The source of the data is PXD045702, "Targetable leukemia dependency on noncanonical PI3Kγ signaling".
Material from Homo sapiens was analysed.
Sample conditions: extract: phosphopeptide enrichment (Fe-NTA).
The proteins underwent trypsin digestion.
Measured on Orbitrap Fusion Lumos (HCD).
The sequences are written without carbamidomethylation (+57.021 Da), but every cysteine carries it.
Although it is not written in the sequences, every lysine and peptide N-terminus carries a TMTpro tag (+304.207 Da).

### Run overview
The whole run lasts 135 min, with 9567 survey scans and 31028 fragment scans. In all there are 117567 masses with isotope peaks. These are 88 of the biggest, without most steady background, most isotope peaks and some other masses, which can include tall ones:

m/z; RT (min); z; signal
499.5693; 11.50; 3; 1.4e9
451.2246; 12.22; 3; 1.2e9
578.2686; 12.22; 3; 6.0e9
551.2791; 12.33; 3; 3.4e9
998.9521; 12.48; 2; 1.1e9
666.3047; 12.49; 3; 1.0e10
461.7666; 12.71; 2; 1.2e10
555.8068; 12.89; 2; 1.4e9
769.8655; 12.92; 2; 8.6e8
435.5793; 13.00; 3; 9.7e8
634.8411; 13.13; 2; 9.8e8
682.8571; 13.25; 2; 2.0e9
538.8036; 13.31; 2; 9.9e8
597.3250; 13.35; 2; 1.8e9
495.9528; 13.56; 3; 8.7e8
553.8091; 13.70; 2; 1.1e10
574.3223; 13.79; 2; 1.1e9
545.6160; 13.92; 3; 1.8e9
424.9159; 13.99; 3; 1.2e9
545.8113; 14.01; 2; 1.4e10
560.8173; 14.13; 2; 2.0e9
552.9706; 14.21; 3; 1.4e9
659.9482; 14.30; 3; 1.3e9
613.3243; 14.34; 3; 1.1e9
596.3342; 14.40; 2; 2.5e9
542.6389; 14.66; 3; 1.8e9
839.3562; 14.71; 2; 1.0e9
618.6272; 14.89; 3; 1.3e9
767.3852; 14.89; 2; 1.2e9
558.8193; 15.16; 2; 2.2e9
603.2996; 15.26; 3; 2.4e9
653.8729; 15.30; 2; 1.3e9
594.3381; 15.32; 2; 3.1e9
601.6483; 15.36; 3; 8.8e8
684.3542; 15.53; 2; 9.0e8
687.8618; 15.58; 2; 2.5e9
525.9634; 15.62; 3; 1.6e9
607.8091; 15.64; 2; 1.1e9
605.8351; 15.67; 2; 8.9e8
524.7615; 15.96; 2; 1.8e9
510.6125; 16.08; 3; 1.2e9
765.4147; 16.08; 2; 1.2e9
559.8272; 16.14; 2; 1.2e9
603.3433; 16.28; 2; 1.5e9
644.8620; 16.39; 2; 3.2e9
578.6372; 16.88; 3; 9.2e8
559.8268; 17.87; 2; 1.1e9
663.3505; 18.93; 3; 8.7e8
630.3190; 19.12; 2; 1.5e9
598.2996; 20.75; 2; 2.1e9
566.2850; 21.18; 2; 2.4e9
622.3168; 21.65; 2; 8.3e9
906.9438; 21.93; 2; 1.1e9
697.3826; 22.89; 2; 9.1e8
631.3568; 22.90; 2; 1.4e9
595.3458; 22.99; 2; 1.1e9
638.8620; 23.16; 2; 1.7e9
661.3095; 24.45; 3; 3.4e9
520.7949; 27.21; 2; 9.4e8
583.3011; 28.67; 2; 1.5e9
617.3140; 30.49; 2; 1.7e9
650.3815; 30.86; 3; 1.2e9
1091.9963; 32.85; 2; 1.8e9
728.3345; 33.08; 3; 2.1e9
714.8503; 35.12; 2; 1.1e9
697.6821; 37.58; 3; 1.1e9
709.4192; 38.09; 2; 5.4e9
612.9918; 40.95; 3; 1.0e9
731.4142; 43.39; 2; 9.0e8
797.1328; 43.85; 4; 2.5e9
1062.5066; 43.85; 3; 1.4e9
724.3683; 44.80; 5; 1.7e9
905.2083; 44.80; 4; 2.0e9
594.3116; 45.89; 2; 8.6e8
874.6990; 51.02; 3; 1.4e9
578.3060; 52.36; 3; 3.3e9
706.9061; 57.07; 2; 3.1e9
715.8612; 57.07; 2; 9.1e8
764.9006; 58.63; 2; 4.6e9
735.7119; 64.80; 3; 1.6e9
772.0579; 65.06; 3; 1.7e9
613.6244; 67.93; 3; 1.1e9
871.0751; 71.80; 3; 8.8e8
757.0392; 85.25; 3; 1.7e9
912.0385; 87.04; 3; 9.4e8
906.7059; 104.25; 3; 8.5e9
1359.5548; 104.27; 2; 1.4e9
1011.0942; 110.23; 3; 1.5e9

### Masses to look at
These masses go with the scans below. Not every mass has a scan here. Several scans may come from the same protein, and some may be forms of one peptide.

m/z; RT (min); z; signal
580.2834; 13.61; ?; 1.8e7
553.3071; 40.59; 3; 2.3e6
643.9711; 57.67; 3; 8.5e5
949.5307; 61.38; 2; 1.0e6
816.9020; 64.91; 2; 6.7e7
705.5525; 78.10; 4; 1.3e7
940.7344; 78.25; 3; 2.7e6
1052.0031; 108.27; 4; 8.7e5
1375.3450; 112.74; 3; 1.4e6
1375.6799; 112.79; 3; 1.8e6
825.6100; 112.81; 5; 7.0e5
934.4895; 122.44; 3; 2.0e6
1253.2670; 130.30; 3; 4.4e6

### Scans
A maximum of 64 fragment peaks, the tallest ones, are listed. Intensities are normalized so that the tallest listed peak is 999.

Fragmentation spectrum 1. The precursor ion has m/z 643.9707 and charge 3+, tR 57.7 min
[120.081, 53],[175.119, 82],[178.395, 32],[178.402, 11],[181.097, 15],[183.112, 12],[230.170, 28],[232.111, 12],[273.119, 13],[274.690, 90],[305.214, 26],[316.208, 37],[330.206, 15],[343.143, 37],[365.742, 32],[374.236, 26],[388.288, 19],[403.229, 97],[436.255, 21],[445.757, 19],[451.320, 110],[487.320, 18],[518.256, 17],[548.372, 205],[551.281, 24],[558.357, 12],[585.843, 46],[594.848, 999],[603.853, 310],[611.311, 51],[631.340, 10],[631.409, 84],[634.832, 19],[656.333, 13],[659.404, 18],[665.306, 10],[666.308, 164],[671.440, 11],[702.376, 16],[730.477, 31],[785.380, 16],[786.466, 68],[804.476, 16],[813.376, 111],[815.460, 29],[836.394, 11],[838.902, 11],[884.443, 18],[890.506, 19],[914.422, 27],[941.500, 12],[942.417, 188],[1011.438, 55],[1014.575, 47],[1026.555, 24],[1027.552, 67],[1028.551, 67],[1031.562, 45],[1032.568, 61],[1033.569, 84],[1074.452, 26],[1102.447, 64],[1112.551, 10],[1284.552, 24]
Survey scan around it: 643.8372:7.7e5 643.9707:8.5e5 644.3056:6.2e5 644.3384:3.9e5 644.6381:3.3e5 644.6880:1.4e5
Rank 1: MDDFECVT(ph)PK
Match probability: 99%
Annotated peaks:
[120.081, 53] immonium F,[175.119, 82] ?,[178.395, 32] ?,[178.402, 11] ?,[181.097, 15] ?,[183.112, 12] ?,[230.170, 28] ?,[232.111, 12] ?,[273.119, 13] ?,[274.690, 90] y2^2+,[305.214, 26] whole tag,[316.208, 37] y3-98^2+,[330.206, 15] ?,[343.143, 37] ?,[365.742, 32] y4-98^2+,[374.236, 26] ?,[388.288, 19] ?,[403.229, 97] ?,[436.255, 21] b1,[445.757, 19] y5-98^2+,[451.320, 110] y1,[487.320, 18] ?,[518.256, 17] ?,[548.372, 205] y2,[551.281, 24] b2,[558.357, 12] ?,[585.843, 46] ?,[594.848, 999] ?,[603.853, 310] ?,[611.311, 51] precursor-98^3+,[631.340, 10] ?,[631.409, 84] y3-98,[634.832, 19] ?,[656.333, 13] ?,[659.404, 18] ?,[665.306, 10] ?,[666.308, 164] b3,[671.440, 11] ?,[702.376, 16] ?,[730.477, 31] y4-98,[785.380, 16] a4,[786.466, 68] ?,[804.476, 16] ?,[813.376, 111] b4,[815.460, 29] ?,[836.394, 11] ?,[838.902, 11] ?,[884.443, 18] ?,[890.506, 19] y5-98,[914.422, 27] a5,[941.500, 12] ?,[942.417, 188] b5,[1011.438, 55] ?,[1014.575, 47] ?,[1026.555, 24] ?,[1027.552, 67] ?,[1028.551, 67] ?,[1031.562, 45] ?,[1032.568, 61] ?,[1033.569, 84] ?,[1074.452, 26] a6,[1102.447, 64] b6,[1112.551, 10] ?,[1284.552, 24] b8-98

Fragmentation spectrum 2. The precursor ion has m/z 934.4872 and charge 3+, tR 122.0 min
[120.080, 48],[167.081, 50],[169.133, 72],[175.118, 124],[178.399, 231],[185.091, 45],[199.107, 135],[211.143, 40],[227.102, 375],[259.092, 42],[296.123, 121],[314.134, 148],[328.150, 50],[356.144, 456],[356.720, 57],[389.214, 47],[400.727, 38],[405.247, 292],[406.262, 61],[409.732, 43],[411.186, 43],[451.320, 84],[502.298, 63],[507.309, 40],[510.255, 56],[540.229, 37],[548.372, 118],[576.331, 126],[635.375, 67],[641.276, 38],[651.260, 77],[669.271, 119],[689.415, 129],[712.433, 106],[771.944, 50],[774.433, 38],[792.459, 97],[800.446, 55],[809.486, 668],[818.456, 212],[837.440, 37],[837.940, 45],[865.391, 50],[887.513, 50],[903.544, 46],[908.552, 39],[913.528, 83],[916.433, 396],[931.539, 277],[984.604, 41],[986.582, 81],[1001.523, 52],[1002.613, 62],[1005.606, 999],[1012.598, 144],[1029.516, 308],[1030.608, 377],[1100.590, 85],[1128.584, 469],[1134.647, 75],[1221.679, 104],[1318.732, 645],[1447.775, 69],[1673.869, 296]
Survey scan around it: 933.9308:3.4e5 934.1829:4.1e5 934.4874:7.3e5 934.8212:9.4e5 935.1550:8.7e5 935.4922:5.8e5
Rank 1: TTS(ph)LELVPEEPSEPVPPLIVDR
Match probability: 98%
Annotated peaks:
[120.080, 48] ?,[167.081, 50] internal PS-18,[169.133, 72] ?,[175.118, 124] y1,[178.399, 231] ?,[185.091, 45] internal PS,[199.107, 135] internal PE-28,[211.143, 40] internal PL,[227.102, 375] internal PE,[259.092, 42] internal EE,[296.123, 121] internal EPS-18,[314.134, 148] internal EPS,[328.150, 50] ?,[356.144, 456] internal PEE,[356.720, 57] y6^2+,[389.214, 47] y3,[400.727, 38] ?,[405.247, 292] y7^2+,[406.262, 61] b1,[409.732, 43] ?,[411.186, 43] internal PSEP,[451.320, 84] ?,[502.298, 63] y4,[507.309, 40] b2,[510.255, 56] internal PSEPV,[540.229, 37] internal PEEPS,[548.372, 118] ?,[576.331, 126] b3-98,[635.375, 67] internal PPLIVD,[641.276, 38] ?,[651.260, 77] ?,[669.271, 119] internal PEEPSE,[689.415, 129] b4-98,[712.433, 106] y6,[771.944, 50] ?,[774.433, 38] ?,[792.459, 97] y7-17,[800.446, 55] ?,[809.486, 668] y7,[818.456, 212] b5-98,[837.440, 37] y15^2+,[837.940, 45] y15^2+ 13C,[865.391, 50] ?,[887.513, 50] ?,[903.544, 46] ?,[908.552, 39] y8,[913.528, 83] ?,[916.433, 396] b5,[931.539, 277] b6-98,[984.604, 41] ?,[986.582, 81] ?,[1001.523, 52] a6,[1002.613, 62] ?,[1005.606, 999] y9,[1012.598, 144] ?,[1029.516, 308] b6,[1030.608, 377] b7-98,[1100.590, 85] a7,[1128.584, 469] b7,[1134.647, 75] y10,[1221.679, 104] y11,[1318.732, 645] y12,[1447.775, 69] y13,[1673.869, 296] y15

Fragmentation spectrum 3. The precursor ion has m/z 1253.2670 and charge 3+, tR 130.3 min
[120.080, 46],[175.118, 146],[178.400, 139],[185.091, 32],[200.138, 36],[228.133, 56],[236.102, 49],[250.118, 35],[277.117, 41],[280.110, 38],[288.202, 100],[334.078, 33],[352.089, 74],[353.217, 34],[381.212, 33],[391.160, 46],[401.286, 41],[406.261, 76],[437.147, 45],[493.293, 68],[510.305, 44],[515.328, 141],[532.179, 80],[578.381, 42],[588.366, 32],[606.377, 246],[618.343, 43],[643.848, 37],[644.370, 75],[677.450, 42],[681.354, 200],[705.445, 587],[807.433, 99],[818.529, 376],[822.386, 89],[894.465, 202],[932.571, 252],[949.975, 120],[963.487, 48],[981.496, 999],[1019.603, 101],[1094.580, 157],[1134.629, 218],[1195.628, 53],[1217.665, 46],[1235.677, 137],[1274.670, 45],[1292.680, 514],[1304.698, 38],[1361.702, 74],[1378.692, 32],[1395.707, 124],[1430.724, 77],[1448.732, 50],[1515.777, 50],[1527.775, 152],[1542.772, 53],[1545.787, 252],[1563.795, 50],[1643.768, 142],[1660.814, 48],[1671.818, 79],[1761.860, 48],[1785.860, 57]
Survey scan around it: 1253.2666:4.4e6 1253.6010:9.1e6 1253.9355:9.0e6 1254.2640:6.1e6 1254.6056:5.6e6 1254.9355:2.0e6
Rank 1: TSLVLNSDTCFENLTDPSS(ph)PTISSYENLLR
Match probability: 98%
Annotated peaks:
[120.080, 46] immonium F,[175.118, 146] y1,[178.400, 139] ?,[185.091, 32] internal PS,[200.138, 36] internal LN-28,[228.133, 56] internal LN,[236.102, 49] ?,[250.118, 35] ?,[277.117, 41] internal FE,[280.110, 38] ?,[288.202, 100] y2,[334.078, 33] internal PSS(ph)-18,[352.089, 74] internal PSS(ph),[353.217, 34] ?,[381.212, 33] ?,[391.160, 46] internal FEN,[401.286, 41] y3,[406.261, 76] b1,[437.147, 45] internal CFE,[493.293, 68] b2,[510.305, 44] ?,[515.328, 141] y4,[532.179, 80] ?,[578.381, 42] a3,[588.366, 32] b3-18,[606.377, 246] b3,[618.343, 43] ?,[643.848, 37] ?,[644.370, 75] y5,[677.450, 42] a4,[681.354, 200] y12-98^2+,[705.445, 587] b4,[807.433, 99] y6,[818.529, 376] b5,[822.386, 89] y14^2+,[894.465, 202] y7,[932.571, 252] b6,[949.975, 120] ?,[963.487, 48] y8-18,[981.496, 999] y8,[1019.603, 101] b7,[1094.580, 157] y9,[1134.629, 218] b8,[1195.628, 53] y10,[1217.665, 46] b9-18,[1235.677, 137] b9,[1274.670, 45] y11-18,[1292.680, 514] y11,[1304.698, 38] ?,[1361.702, 74] y12-98,[1378.692, 32] b10-17,[1395.707, 124] b10,[1430.724, 77] ?,[1448.732, 50] y13-98,[1515.777, 50] ?,[1527.775, 152] ?,[1542.772, 53] b11,[1545.787, 252] y14-98,[1563.795, 50] ?,[1643.768, 142] y14,[1660.814, 48] y15-98,[1671.818, 79] b12,[1761.860, 48] y16-98,[1785.860, 57] b13

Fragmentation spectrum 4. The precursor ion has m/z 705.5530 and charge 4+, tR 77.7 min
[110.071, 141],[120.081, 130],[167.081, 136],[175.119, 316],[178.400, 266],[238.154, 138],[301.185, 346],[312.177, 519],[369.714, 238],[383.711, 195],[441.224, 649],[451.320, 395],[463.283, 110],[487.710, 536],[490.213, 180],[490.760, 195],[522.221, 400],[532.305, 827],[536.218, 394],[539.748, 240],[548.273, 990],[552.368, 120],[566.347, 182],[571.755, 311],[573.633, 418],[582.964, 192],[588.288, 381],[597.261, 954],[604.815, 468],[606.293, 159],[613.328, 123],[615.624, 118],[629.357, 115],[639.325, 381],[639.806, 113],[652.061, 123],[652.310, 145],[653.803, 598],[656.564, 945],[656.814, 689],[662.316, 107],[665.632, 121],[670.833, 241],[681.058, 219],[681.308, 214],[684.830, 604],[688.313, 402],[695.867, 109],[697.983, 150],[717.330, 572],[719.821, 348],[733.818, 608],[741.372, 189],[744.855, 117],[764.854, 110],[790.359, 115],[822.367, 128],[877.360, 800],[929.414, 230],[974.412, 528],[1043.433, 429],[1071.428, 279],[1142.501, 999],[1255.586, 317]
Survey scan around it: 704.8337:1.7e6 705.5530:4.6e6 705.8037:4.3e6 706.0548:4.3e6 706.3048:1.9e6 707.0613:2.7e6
Rank 1: SAS(ph)PHDVDLCLVS(ph)PCEFEHR
Match probability: 98%
Annotated peaks:
[110.071, 141] immonium H,[120.081, 130] immonium F,[167.081, 136] ?,[175.119, 316] y1,[178.400, 266] ?,[238.154, 138] ?,[301.185, 346] ?,[312.177, 519] y2,[369.714, 238] ?,[383.711, 195] b5-98^2+,[441.224, 649] y3,[451.320, 395] ?,[463.283, 110] b2,[487.710, 536] y7^2+,[490.213, 180] b6^2+,[490.760, 195] b7-98^2+,[522.221, 400] y8-98^2+,[532.305, 827] b3-98,[536.218, 394] ?,[539.748, 240] b7^2+,[548.273, 990] b8-98^2+,[552.368, 120] ?,[566.347, 182] ?,[571.755, 311] y9-98^2+,[573.633, 418] ?,[582.964, 192] ?,[588.288, 381] y4,[597.261, 954] b8^2+,[604.815, 468] b9-98^2+,[606.293, 159] ?,[613.328, 123] ?,[615.624, 118] ?,[629.357, 115] b4-98,[639.325, 381] ?,[639.806, 113] ?,[652.061, 123] ?,[652.310, 145] ?,[653.803, 598] b9^2+,[656.564, 945] ?,[656.814, 689] ?,[662.316, 107] ?,[665.632, 121] ?,[670.833, 241] ?,[681.058, 219] precursor-98^4+,[681.308, 214] precursor-98^4+ 13C,[684.830, 604] b10-98^2+,[688.313, 402] ?,[695.867, 109] ?,[697.983, 150] ?,[717.330, 572] y5,[719.821, 348] ?,[733.818, 608] b10^2+,[741.372, 189] b11-98^2+,[744.855, 117] ?,[764.854, 110] y12-98^2+,[790.359, 115] b11^2+,[822.367, 128] y13-98^2+,[877.360, 800] y6,[929.414, 230] y15-98^2+,[974.412, 528] y7,[1043.433, 429] y8-98,[1071.428, 279] ?,[1142.501, 999] y9-98,[1255.586, 317] y10-98

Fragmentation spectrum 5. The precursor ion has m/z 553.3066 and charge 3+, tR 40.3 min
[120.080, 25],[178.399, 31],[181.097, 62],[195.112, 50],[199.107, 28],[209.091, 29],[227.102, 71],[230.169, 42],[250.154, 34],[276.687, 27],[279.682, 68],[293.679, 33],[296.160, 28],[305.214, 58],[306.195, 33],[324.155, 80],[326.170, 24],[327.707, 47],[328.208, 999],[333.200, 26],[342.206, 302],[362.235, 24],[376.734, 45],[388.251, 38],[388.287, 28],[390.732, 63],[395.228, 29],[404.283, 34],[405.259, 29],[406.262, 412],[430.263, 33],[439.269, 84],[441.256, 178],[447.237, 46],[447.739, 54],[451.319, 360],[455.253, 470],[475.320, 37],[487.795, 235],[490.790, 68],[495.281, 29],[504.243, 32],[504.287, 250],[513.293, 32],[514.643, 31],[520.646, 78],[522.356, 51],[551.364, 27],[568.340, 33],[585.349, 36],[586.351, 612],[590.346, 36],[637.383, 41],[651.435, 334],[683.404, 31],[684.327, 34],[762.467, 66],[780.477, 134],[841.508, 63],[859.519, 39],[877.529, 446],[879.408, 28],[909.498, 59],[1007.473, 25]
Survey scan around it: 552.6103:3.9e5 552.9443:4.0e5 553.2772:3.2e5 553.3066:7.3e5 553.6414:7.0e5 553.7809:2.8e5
Rank 1: TPT(ph)PPEVTK
Match probability: 98%
Annotated peaks:
[120.080, 25] ?,[178.399, 31] ?,[181.097, 62] ?,[195.112, 50] internal PP,[199.107, 28] internal PE-28,[209.091, 29] internal PE-18,[227.102, 71] internal PE,[230.169, 42] ?,[250.154, 34] ?,[276.687, 27] y2^2+,[279.682, 68] ?,[293.679, 33] ?,[296.160, 28] ?,[305.214, 58] whole tag,[306.195, 33] ?,[324.155, 80] internal PPE,[326.170, 24] internal PEV,[327.707, 47] ?,[328.208, 999] ?,[333.200, 26] ?,[342.206, 302] ?,[362.235, 24] ?,[376.734, 45] ?,[388.251, 38] ?,[388.287, 28] ?,[390.732, 63] ?,[395.228, 29] ?,[404.283, 34] ?,[405.259, 29] ?,[406.262, 412] b1,[430.263, 33] y5-18^2+,[439.269, 84] y5^2+,[441.256, 178] ?,[447.237, 46] ?,[447.739, 54] ?,[451.319, 360] y1,[455.253, 470] ?,[475.320, 37] a2,[487.795, 235] y6^2+,[490.790, 68] ?,[495.281, 29] ?,[504.243, 32] ?,[504.287, 250] ?,[513.293, 32] ?,[514.643, 31] ?,[520.646, 78] precursor-98^3+,[522.356, 51] ?,[551.364, 27] ?,[568.340, 33] ?,[585.349, 36] ?,[586.351, 612] b3-98,[590.346, 36] ?,[637.383, 41] ?,[651.435, 334] y3,[683.404, 31] b4-98,[684.327, 34] b3,[762.467, 66] y4-18,[780.477, 134] y4,[841.508, 63] ?,[859.519, 39] y5-18,[877.529, 446] y5,[879.408, 28] ?,[909.498, 59] b6-98,[1007.473, 25] b6

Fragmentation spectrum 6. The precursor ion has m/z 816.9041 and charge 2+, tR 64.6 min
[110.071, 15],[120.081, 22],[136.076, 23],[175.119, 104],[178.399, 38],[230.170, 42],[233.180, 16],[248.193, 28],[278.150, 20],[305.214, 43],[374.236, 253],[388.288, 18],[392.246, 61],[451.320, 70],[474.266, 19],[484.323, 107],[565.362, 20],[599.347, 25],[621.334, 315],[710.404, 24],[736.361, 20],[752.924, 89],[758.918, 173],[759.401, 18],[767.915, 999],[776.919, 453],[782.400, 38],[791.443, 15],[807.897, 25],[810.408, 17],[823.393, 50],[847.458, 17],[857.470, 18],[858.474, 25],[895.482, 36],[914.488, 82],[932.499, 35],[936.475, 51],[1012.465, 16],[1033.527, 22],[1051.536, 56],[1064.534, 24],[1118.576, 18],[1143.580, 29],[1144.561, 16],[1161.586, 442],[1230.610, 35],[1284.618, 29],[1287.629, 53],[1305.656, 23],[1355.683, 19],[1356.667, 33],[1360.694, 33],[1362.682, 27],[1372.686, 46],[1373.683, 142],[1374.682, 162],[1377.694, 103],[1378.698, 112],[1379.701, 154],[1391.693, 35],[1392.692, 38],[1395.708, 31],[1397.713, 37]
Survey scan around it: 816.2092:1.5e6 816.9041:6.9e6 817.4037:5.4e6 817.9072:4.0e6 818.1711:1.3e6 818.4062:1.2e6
Rank 1: S(ph)PQLSDFGLER
Match probability: 99%
Annotated peaks:
[110.071, 15] ?,[120.081, 22] immonium F,[136.076, 23] ?,[175.119, 104] y1,[178.399, 38] ?,[230.170, 42] ?,[233.180, 16] ?,[248.193, 28] ?,[278.150, 20] ?,[305.214, 43] whole tag,[374.236, 253] ?,[388.288, 18] ?,[392.246, 61] ?,[451.320, 70] ?,[474.266, 19] y4,[484.323, 107] ?,[565.362, 20] ?,[599.347, 25] b3-98,[621.334, 315] y5,[710.404, 24] ?,[736.361, 20] y6,[752.924, 89] ?,[758.918, 173] ?,[759.401, 18] ?,[767.915, 999] precursor-98^2+,[776.919, 453] ?,[782.400, 38] ?,[791.443, 15] ?,[807.897, 25] precursor-18^2+,[810.408, 17] b4,[823.393, 50] y7,[847.458, 17] ?,[857.470, 18] ?,[858.474, 25] ?,[895.482, 36] ?,[914.488, 82] b6-98,[932.499, 35] ?,[936.475, 51] y8,[1012.465, 16] b6,[1033.527, 22] ?,[1051.536, 56] ?,[1064.534, 24] y9,[1118.576, 18] b8-98,[1143.580, 29] y10-18,[1144.561, 16] y10-17,[1161.586, 442] y10,[1230.610, 35] ?,[1284.618, 29] ?,[1287.629, 53] ?,[1305.656, 23] ?,[1355.683, 19] ?,[1356.667, 33] ?,[1360.694, 33] b10-98,[1362.682, 27] ?,[1372.686, 46] ?,[1373.683, 142] ?,[1374.682, 162] ?,[1377.694, 103] ?,[1378.698, 112] ?,[1379.701, 154] ?,[1391.693, 35] ?,[1392.692, 38] ?,[1395.708, 31] ?,[1397.713, 37] ?

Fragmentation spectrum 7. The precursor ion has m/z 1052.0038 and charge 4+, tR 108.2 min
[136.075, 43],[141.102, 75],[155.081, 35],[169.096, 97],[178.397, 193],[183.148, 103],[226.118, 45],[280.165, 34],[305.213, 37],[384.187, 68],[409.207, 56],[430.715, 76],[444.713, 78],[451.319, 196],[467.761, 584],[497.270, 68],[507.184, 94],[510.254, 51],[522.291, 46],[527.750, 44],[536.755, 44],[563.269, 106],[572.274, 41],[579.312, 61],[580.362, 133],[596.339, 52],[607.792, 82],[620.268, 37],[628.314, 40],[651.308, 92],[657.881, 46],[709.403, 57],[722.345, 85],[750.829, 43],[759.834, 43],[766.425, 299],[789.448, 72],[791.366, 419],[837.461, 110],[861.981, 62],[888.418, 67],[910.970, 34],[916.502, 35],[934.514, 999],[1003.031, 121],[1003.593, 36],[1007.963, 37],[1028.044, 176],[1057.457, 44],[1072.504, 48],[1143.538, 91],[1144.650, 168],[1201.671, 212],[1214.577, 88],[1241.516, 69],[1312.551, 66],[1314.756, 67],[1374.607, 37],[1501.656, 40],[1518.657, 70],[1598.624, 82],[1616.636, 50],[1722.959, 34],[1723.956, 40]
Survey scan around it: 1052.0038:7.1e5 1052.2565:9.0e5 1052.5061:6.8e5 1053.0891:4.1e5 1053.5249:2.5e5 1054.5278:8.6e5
Rank 1: CGEAS(ph)PPSAACGSPASQLVATPS(ph)LELGPIPAGEEK picked at isotope +1
Match probability: 90%
Annotated peaks:
[136.075, 43] ?,[141.102, 75] internal PA-28,[155.081, 35] internal GP,[169.096, 97] internal PA,[178.397, 193] ?,[183.148, 103] ?,[226.118, 45] internal PAG,[280.165, 34] ?,[305.213, 37] whole tag,[384.187, 68] internal PASQ,[409.207, 56] ?,[430.715, 76] ?,[444.713, 78] ?,[451.319, 196] y1,[467.761, 584] y6^2+,[497.270, 68] internal PASQL,[507.184, 94] internal PS(ph)LE,[510.254, 51] ?,[522.291, 46] ?,[527.750, 44] ?,[536.755, 44] ?,[563.269, 106] ?,[572.274, 41] ?,[579.312, 61] ?,[580.362, 133] y2,[596.339, 52] internal PASQLV,[607.792, 82] ?,[620.268, 37] internal PS(ph)LEL,[628.314, 40] ?,[651.308, 92] b3,[657.881, 46] y10^2+,[709.403, 57] y3,[722.345, 85] b4,[750.829, 43] ?,[759.834, 43] ?,[766.425, 299] y4,[789.448, 72] ?,[791.366, 419] b5-98,[837.461, 110] y5,[861.981, 62] y14-98^2+,[888.418, 67] b6-98,[910.970, 34] y14^2+,[916.502, 35] y6-18,[934.514, 999] y6,[1003.031, 121] ?,[1003.593, 36] ?,[1007.963, 37] ?,[1028.044, 176] ?,[1057.457, 44] ?,[1072.504, 48] b8-98,[1143.538, 91] b9-98,[1144.650, 168] y8,[1201.671, 212] y9,[1214.577, 88] b10-98,[1241.516, 69] b9,[1312.551, 66] b10,[1314.756, 67] y10,[1374.607, 37] b11-98,[1501.656, 40] ?,[1518.657, 70] b13-98,[1598.624, 82] b13-18,[1616.636, 50] b13,[1722.959, 34] y14-98,[1723.956, 40] y14-98 13C

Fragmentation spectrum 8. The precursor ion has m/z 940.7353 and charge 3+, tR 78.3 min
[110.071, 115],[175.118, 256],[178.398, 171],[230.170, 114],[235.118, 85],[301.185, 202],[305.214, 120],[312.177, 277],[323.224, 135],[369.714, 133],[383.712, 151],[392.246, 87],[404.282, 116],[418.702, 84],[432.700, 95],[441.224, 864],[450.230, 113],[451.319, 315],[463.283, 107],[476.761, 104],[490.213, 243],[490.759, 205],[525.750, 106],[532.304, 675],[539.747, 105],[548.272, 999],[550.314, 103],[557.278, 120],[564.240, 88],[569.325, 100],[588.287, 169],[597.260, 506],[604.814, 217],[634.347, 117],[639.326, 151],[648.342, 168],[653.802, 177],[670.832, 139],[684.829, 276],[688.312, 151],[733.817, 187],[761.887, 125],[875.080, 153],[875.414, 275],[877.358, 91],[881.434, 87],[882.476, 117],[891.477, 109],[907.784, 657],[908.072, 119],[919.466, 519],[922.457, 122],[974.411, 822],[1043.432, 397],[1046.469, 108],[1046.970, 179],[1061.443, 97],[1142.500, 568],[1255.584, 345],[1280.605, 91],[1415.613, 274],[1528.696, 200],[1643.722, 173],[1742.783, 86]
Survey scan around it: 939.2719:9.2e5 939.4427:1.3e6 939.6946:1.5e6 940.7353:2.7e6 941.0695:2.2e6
Rank 1: SAS(ph)PHDVDLCLVS(ph)PCEFEHR picked at isotope +1
Match probability: 99%
Annotated peaks:
[110.071, 115] immonium H,[175.118, 256] y1,[178.398, 171] ?,[230.170, 114] ?,[235.118, 85] internal PH,[301.185, 202] ?,[305.214, 120] whole tag,[312.177, 277] y2,[323.224, 135] ?,[369.714, 133] ?,[383.712, 151] b5-98^2+,[392.246, 87] b1,[404.282, 116] ?,[418.702, 84] ?,[432.700, 95] b5^2+,[441.224, 864] y3,[450.230, 113] ?,[451.319, 315] ?,[463.283, 107] b2,[476.761, 104] ?,[490.213, 243] b6^2+,[490.759, 205] b7-98^2+,[525.750, 106] ?,[532.304, 675] b3-98,[539.747, 105] b7^2+,[548.272, 999] b8-98^2+,[550.314, 103] ?,[557.278, 120] ?,[564.240, 88] internal PHDVD,[569.325, 100] ?,[588.287, 169] y4,[597.260, 506] b8^2+,[604.814, 217] b9-98^2+,[634.347, 117] ?,[639.326, 151] ?,[648.342, 168] ?,[653.802, 177] b9^2+,[670.832, 139] ?,[684.829, 276] b10-98^2+,[688.312, 151] ?,[733.817, 187] b10^2+,[761.887, 125] ?,[875.080, 153] ?,[875.414, 275] ?,[877.358, 91] y6,[881.434, 87] b6-98,[882.476, 117] ?,[891.477, 109] ?,[907.784, 657] ?,[908.072, 119] ?,[919.466, 519] ?,[922.457, 122] ?,[974.411, 822] y7,[1043.432, 397] y8-98,[1046.469, 108] y17-98^2+,[1046.970, 179] y17-98^2+ 13C,[1061.443, 97] ?,[1142.500, 568] y9-98,[1255.584, 345] y10-98,[1280.605, 91] ?,[1415.613, 274] y11-98,[1528.696, 200] y12-98,[1643.722, 173] y13-98,[1742.783, 86] y14-98

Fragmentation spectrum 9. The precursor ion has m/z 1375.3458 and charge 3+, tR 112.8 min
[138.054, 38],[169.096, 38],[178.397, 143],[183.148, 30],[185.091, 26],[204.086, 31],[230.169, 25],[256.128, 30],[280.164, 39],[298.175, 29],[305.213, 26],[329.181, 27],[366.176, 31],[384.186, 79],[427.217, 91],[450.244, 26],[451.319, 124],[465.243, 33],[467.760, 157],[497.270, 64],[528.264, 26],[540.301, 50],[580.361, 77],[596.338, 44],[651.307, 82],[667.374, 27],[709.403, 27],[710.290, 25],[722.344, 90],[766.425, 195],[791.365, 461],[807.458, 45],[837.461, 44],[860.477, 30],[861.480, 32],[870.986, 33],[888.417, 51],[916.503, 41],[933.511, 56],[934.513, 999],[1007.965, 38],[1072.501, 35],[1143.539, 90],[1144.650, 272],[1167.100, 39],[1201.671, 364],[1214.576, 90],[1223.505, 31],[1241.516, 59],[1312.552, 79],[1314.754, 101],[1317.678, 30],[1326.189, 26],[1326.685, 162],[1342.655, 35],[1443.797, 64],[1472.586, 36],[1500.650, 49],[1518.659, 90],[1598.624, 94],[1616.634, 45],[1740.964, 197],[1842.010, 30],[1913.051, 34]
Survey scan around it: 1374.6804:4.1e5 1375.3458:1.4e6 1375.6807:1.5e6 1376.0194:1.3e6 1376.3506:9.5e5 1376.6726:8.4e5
Rank 1: CGEAS(ph)PPSAACGSPASQLVATPSLELGPIPAGEEK
Match probability: 98%
Annotated peaks:
[138.054, 38] ?,[169.096, 38] internal PA,[178.397, 143] ?,[183.148, 30] ?,[185.091, 26] internal PS,[204.086, 31] ?,[230.169, 25] ?,[256.128, 30] internal PSA,[280.164, 39] internal PSL-18,[298.175, 29] internal PSL,[305.213, 26] whole tag,[329.181, 27] internal SQL,[366.176, 31] ?,[384.186, 79] internal PASQ,[427.217, 91] internal PSLE,[450.244, 26] ?,[451.319, 124] y1,[465.243, 33] b1,[467.760, 157] y6^2+,[497.270, 64] internal PASQL,[528.264, 26] ?,[540.301, 50] internal PSLEL,[580.361, 77] y2,[596.338, 44] internal PASQLV,[651.307, 82] b3,[667.374, 27] ?,[709.403, 27] y3,[710.290, 25] ?,[722.344, 90] b4,[766.425, 195] y4,[791.365, 461] b5-98,[807.458, 45] ?,[837.461, 44] y5,[860.477, 30] ?,[861.480, 32] ?,[870.986, 33] y14^2+,[888.417, 51] b6-98,[916.503, 41] y6-18,[933.511, 56] ?,[934.513, 999] y6,[1007.965, 38] ?,[1072.501, 35] b8-98,[1143.539, 90] b9-98,[1144.650, 272] y8,[1167.100, 39] ?,[1201.671, 364] y9,[1214.576, 90] b10-98,[1223.505, 31] b9-18,[1241.516, 59] b9,[1312.552, 79] b10,[1314.754, 101] y10,[1317.678, 30] ?,[1326.189, 26] ?,[1326.685, 162] ?,[1342.655, 35] ?,[1443.797, 64] y11,[1472.586, 36] b11,[1500.650, 49] ?,[1518.659, 90] b13-98,[1598.624, 94] b13-18,[1616.634, 45] b13,[1740.964, 197] y14,[1842.010, 30] y15,[1913.051, 34] y16

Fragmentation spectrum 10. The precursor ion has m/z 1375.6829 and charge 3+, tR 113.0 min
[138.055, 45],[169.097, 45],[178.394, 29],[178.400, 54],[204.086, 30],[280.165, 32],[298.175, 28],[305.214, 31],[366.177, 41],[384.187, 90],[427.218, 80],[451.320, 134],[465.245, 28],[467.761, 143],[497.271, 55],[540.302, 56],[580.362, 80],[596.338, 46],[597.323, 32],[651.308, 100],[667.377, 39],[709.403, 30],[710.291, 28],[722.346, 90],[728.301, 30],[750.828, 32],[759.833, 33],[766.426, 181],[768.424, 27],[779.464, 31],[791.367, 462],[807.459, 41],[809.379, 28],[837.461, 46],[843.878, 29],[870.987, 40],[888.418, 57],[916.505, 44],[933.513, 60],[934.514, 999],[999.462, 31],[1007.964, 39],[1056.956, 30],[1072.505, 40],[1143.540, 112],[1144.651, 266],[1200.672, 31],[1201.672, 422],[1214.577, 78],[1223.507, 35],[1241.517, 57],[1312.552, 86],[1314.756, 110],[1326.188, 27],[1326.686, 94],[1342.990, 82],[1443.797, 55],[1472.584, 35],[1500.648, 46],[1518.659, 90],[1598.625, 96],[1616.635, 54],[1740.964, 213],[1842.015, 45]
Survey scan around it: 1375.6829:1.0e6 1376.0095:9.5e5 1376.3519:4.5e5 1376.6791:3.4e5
Rank 1: CGEAS(ph)PPSAACGSPASQLVATPSLELGPIPAGEEK picked at isotope +1
Match probability: 85%
Other possibilities: CGEASPPS(ph)AACGSPASQLVATPSLELGPIPAGEEK picked at isotope +1 (confidence 10%)
Annotated peaks for the leading candidate:
[138.055, 45] ?,[169.097, 45] internal PA,[178.394, 29] ?,[178.400, 54] ?,[204.086, 30] ?,[280.165, 32] internal PSL-18,[298.175, 28] internal PSL,[305.214, 31] whole tag,[366.177, 41] ?,[384.187, 90] internal PASQ,[427.218, 80] internal PSLE,[451.320, 134] y1,[465.245, 28] b1,[467.761, 143] y6^2+,[497.271, 55] internal PASQL,[540.302, 56] internal PSLEL,[580.362, 80] y2,[596.338, 46] internal PASQLV,[597.323, 32] internal PSLELG,[651.308, 100] b3,[667.377, 39] ?,[709.403, 30] y3,[710.291, 28] ?,[722.346, 90] b4,[728.301, 30] ?,[750.828, 32] ?,[759.833, 33] ?,[766.426, 181] y4,[768.424, 27] ?,[779.464, 31] ?,[791.367, 462] b5-98,[807.459, 41] ?,[809.379, 28] ?,[837.461, 46] y5,[843.878, 29] ?,[870.987, 40] y14^2+,[888.418, 57] b6-98,[916.505, 44] y6-18,[933.513, 60] ?,[934.514, 999] y6,[999.462, 31] ?,[1007.964, 39] ?,[1056.956, 30] ?,[1072.505, 40] b8-98,[1143.540, 112] b9-98,[1144.651, 266] y8,[1200.672, 31] ?,[1201.672, 422] y9,[1214.577, 78] b10-98,[1223.507, 35] b9-18,[1241.517, 57] b9,[1312.552, 86] b10,[1314.756, 110] y10,[1326.188, 27] ?,[1326.686, 94] ?,[1342.990, 82] ?,[1443.797, 55] y11,[1472.584, 35] b11,[1500.648, 46] ?,[1518.659, 90] b13-98,[1598.625, 96] b13-18,[1616.635, 54] b13,[1740.964, 213] y14,[1842.015, 45] y15

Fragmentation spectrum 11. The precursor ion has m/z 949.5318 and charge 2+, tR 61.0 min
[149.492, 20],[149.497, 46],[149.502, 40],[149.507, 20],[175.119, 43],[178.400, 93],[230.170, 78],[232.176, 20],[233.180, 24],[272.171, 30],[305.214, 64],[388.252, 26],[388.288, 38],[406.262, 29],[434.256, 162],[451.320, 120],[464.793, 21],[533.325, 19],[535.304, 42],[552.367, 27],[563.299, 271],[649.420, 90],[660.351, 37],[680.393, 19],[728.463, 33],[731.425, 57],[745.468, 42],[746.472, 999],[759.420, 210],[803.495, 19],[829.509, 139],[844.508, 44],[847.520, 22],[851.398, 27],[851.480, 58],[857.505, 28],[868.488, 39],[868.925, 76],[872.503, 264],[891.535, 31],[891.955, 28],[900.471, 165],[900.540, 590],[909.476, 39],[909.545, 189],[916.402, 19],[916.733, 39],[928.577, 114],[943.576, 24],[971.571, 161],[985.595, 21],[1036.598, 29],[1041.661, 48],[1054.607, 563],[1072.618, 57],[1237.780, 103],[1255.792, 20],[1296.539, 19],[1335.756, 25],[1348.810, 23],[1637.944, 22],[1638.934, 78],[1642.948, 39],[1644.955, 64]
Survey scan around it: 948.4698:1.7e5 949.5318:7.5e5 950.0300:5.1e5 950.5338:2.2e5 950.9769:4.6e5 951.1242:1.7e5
Rank 1: EEPVIVT(ph)PPTK
Match probability: 99%
Annotated peaks:
[149.492, 20] ?,[149.497, 46] ?,[149.502, 40] ?,[149.507, 20] ?,[175.119, 43] ?,[178.400, 93] ?,[230.170, 78] ?,[232.176, 20] ?,[233.180, 24] ?,[272.171, 30] ?,[305.214, 64] whole tag,[388.252, 26] ?,[388.288, 38] ?,[406.262, 29] a1,[434.256, 162] b1,[451.320, 120] y1,[464.793, 21] y6-98^2+,[533.325, 19] ?,[535.304, 42] a2,[552.367, 27] y2,[563.299, 271] b2,[649.420, 90] y3,[660.351, 37] b3,[680.393, 19] ?,[728.463, 33] y4-18,[731.425, 57] a4,[745.468, 42] ?,[746.472, 999] y4,[759.420, 210] b4,[803.495, 19] ?,[829.509, 139] y5-98,[844.508, 44] a5,[847.520, 22] ?,[851.398, 27] ?,[851.480, 58] ?,[857.505, 28] ?,[868.488, 39] ?,[868.925, 76] ?,[872.503, 264] b5,[891.535, 31] ?,[891.955, 28] ?,[900.471, 165] ?,[900.540, 590] precursor-98^2+,[909.476, 39] y5-18,[909.545, 189] ?,[916.402, 19] ?,[916.733, 39] ?,[928.577, 114] y6-98,[943.576, 24] a6,[971.571, 161] b6,[985.595, 21] ?,[1036.598, 29] ?,[1041.661, 48] y7-98,[1054.607, 563] b7-98,[1072.618, 57] ?,[1237.780, 103] y9-98,[1255.792, 20] ?,[1296.539, 19] ?,[1335.756, 25] y9,[1348.810, 23] ?,[1637.944, 22] ?,[1638.934, 78] ?,[1642.948, 39] ?,[1644.955, 64] ?

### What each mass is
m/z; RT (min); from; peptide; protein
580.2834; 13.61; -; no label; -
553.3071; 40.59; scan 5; TPT(ph)PPEVTK; SKA3
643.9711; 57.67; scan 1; MDDFECVT(ph)PK; SKA3
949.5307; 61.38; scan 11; EEPVIVT(ph)PPTK; SKA3
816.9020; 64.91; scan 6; S(ph)PQLSDFGLER; SKA3
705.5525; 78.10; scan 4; SAS(ph)PHDVDLCLVS(ph)PCEFEHR; MAP1S
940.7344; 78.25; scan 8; SAS(ph)PHDVDLCLVS(ph)PCEFEHR picked at isotope +1; MAP1S
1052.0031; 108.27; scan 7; CGEAS(ph)PPSAACGSPASQLVATPS(ph)LELGPIPAGEEK picked at isotope +1; MAP1S
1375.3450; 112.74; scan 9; CGEAS(ph)PPSAACGSPASQLVATPSLELGPIPAGEEK; MAP1S
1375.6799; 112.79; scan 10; CGEAS(ph)PPSAACGSPASQLVATPSLELGPIPAGEEK picked at isotope +1 (site uncertain); MAP1S
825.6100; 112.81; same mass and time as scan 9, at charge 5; CGEAS(ph)PPSAACGSPASQLVATPSLELGPIPAGEEK; MAP1S
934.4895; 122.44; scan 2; TTS(ph)LELVPEEPSEPVPPLIVDR; ATAD2B
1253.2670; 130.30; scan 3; TSLVLNSDTCFENLTDPSS(ph)PTISSYENLLR; SKA3

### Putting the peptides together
- Scans 1, 3, 5, 6 and 11: 5 peptides of Spindle and kinetochore-associated protein 3 (SKA3, Q8IX90). These scans cover residues 155-165, 184-194, 210-219 and 328-366 of its 412 residues.
- Scans 4, 7, 8, 9 and 10: 2 peptides of Microtubule-associated protein 1S (MAP1S, Q66K74). These scans cover residues 588-622 and 729-748 of its 1059 residues.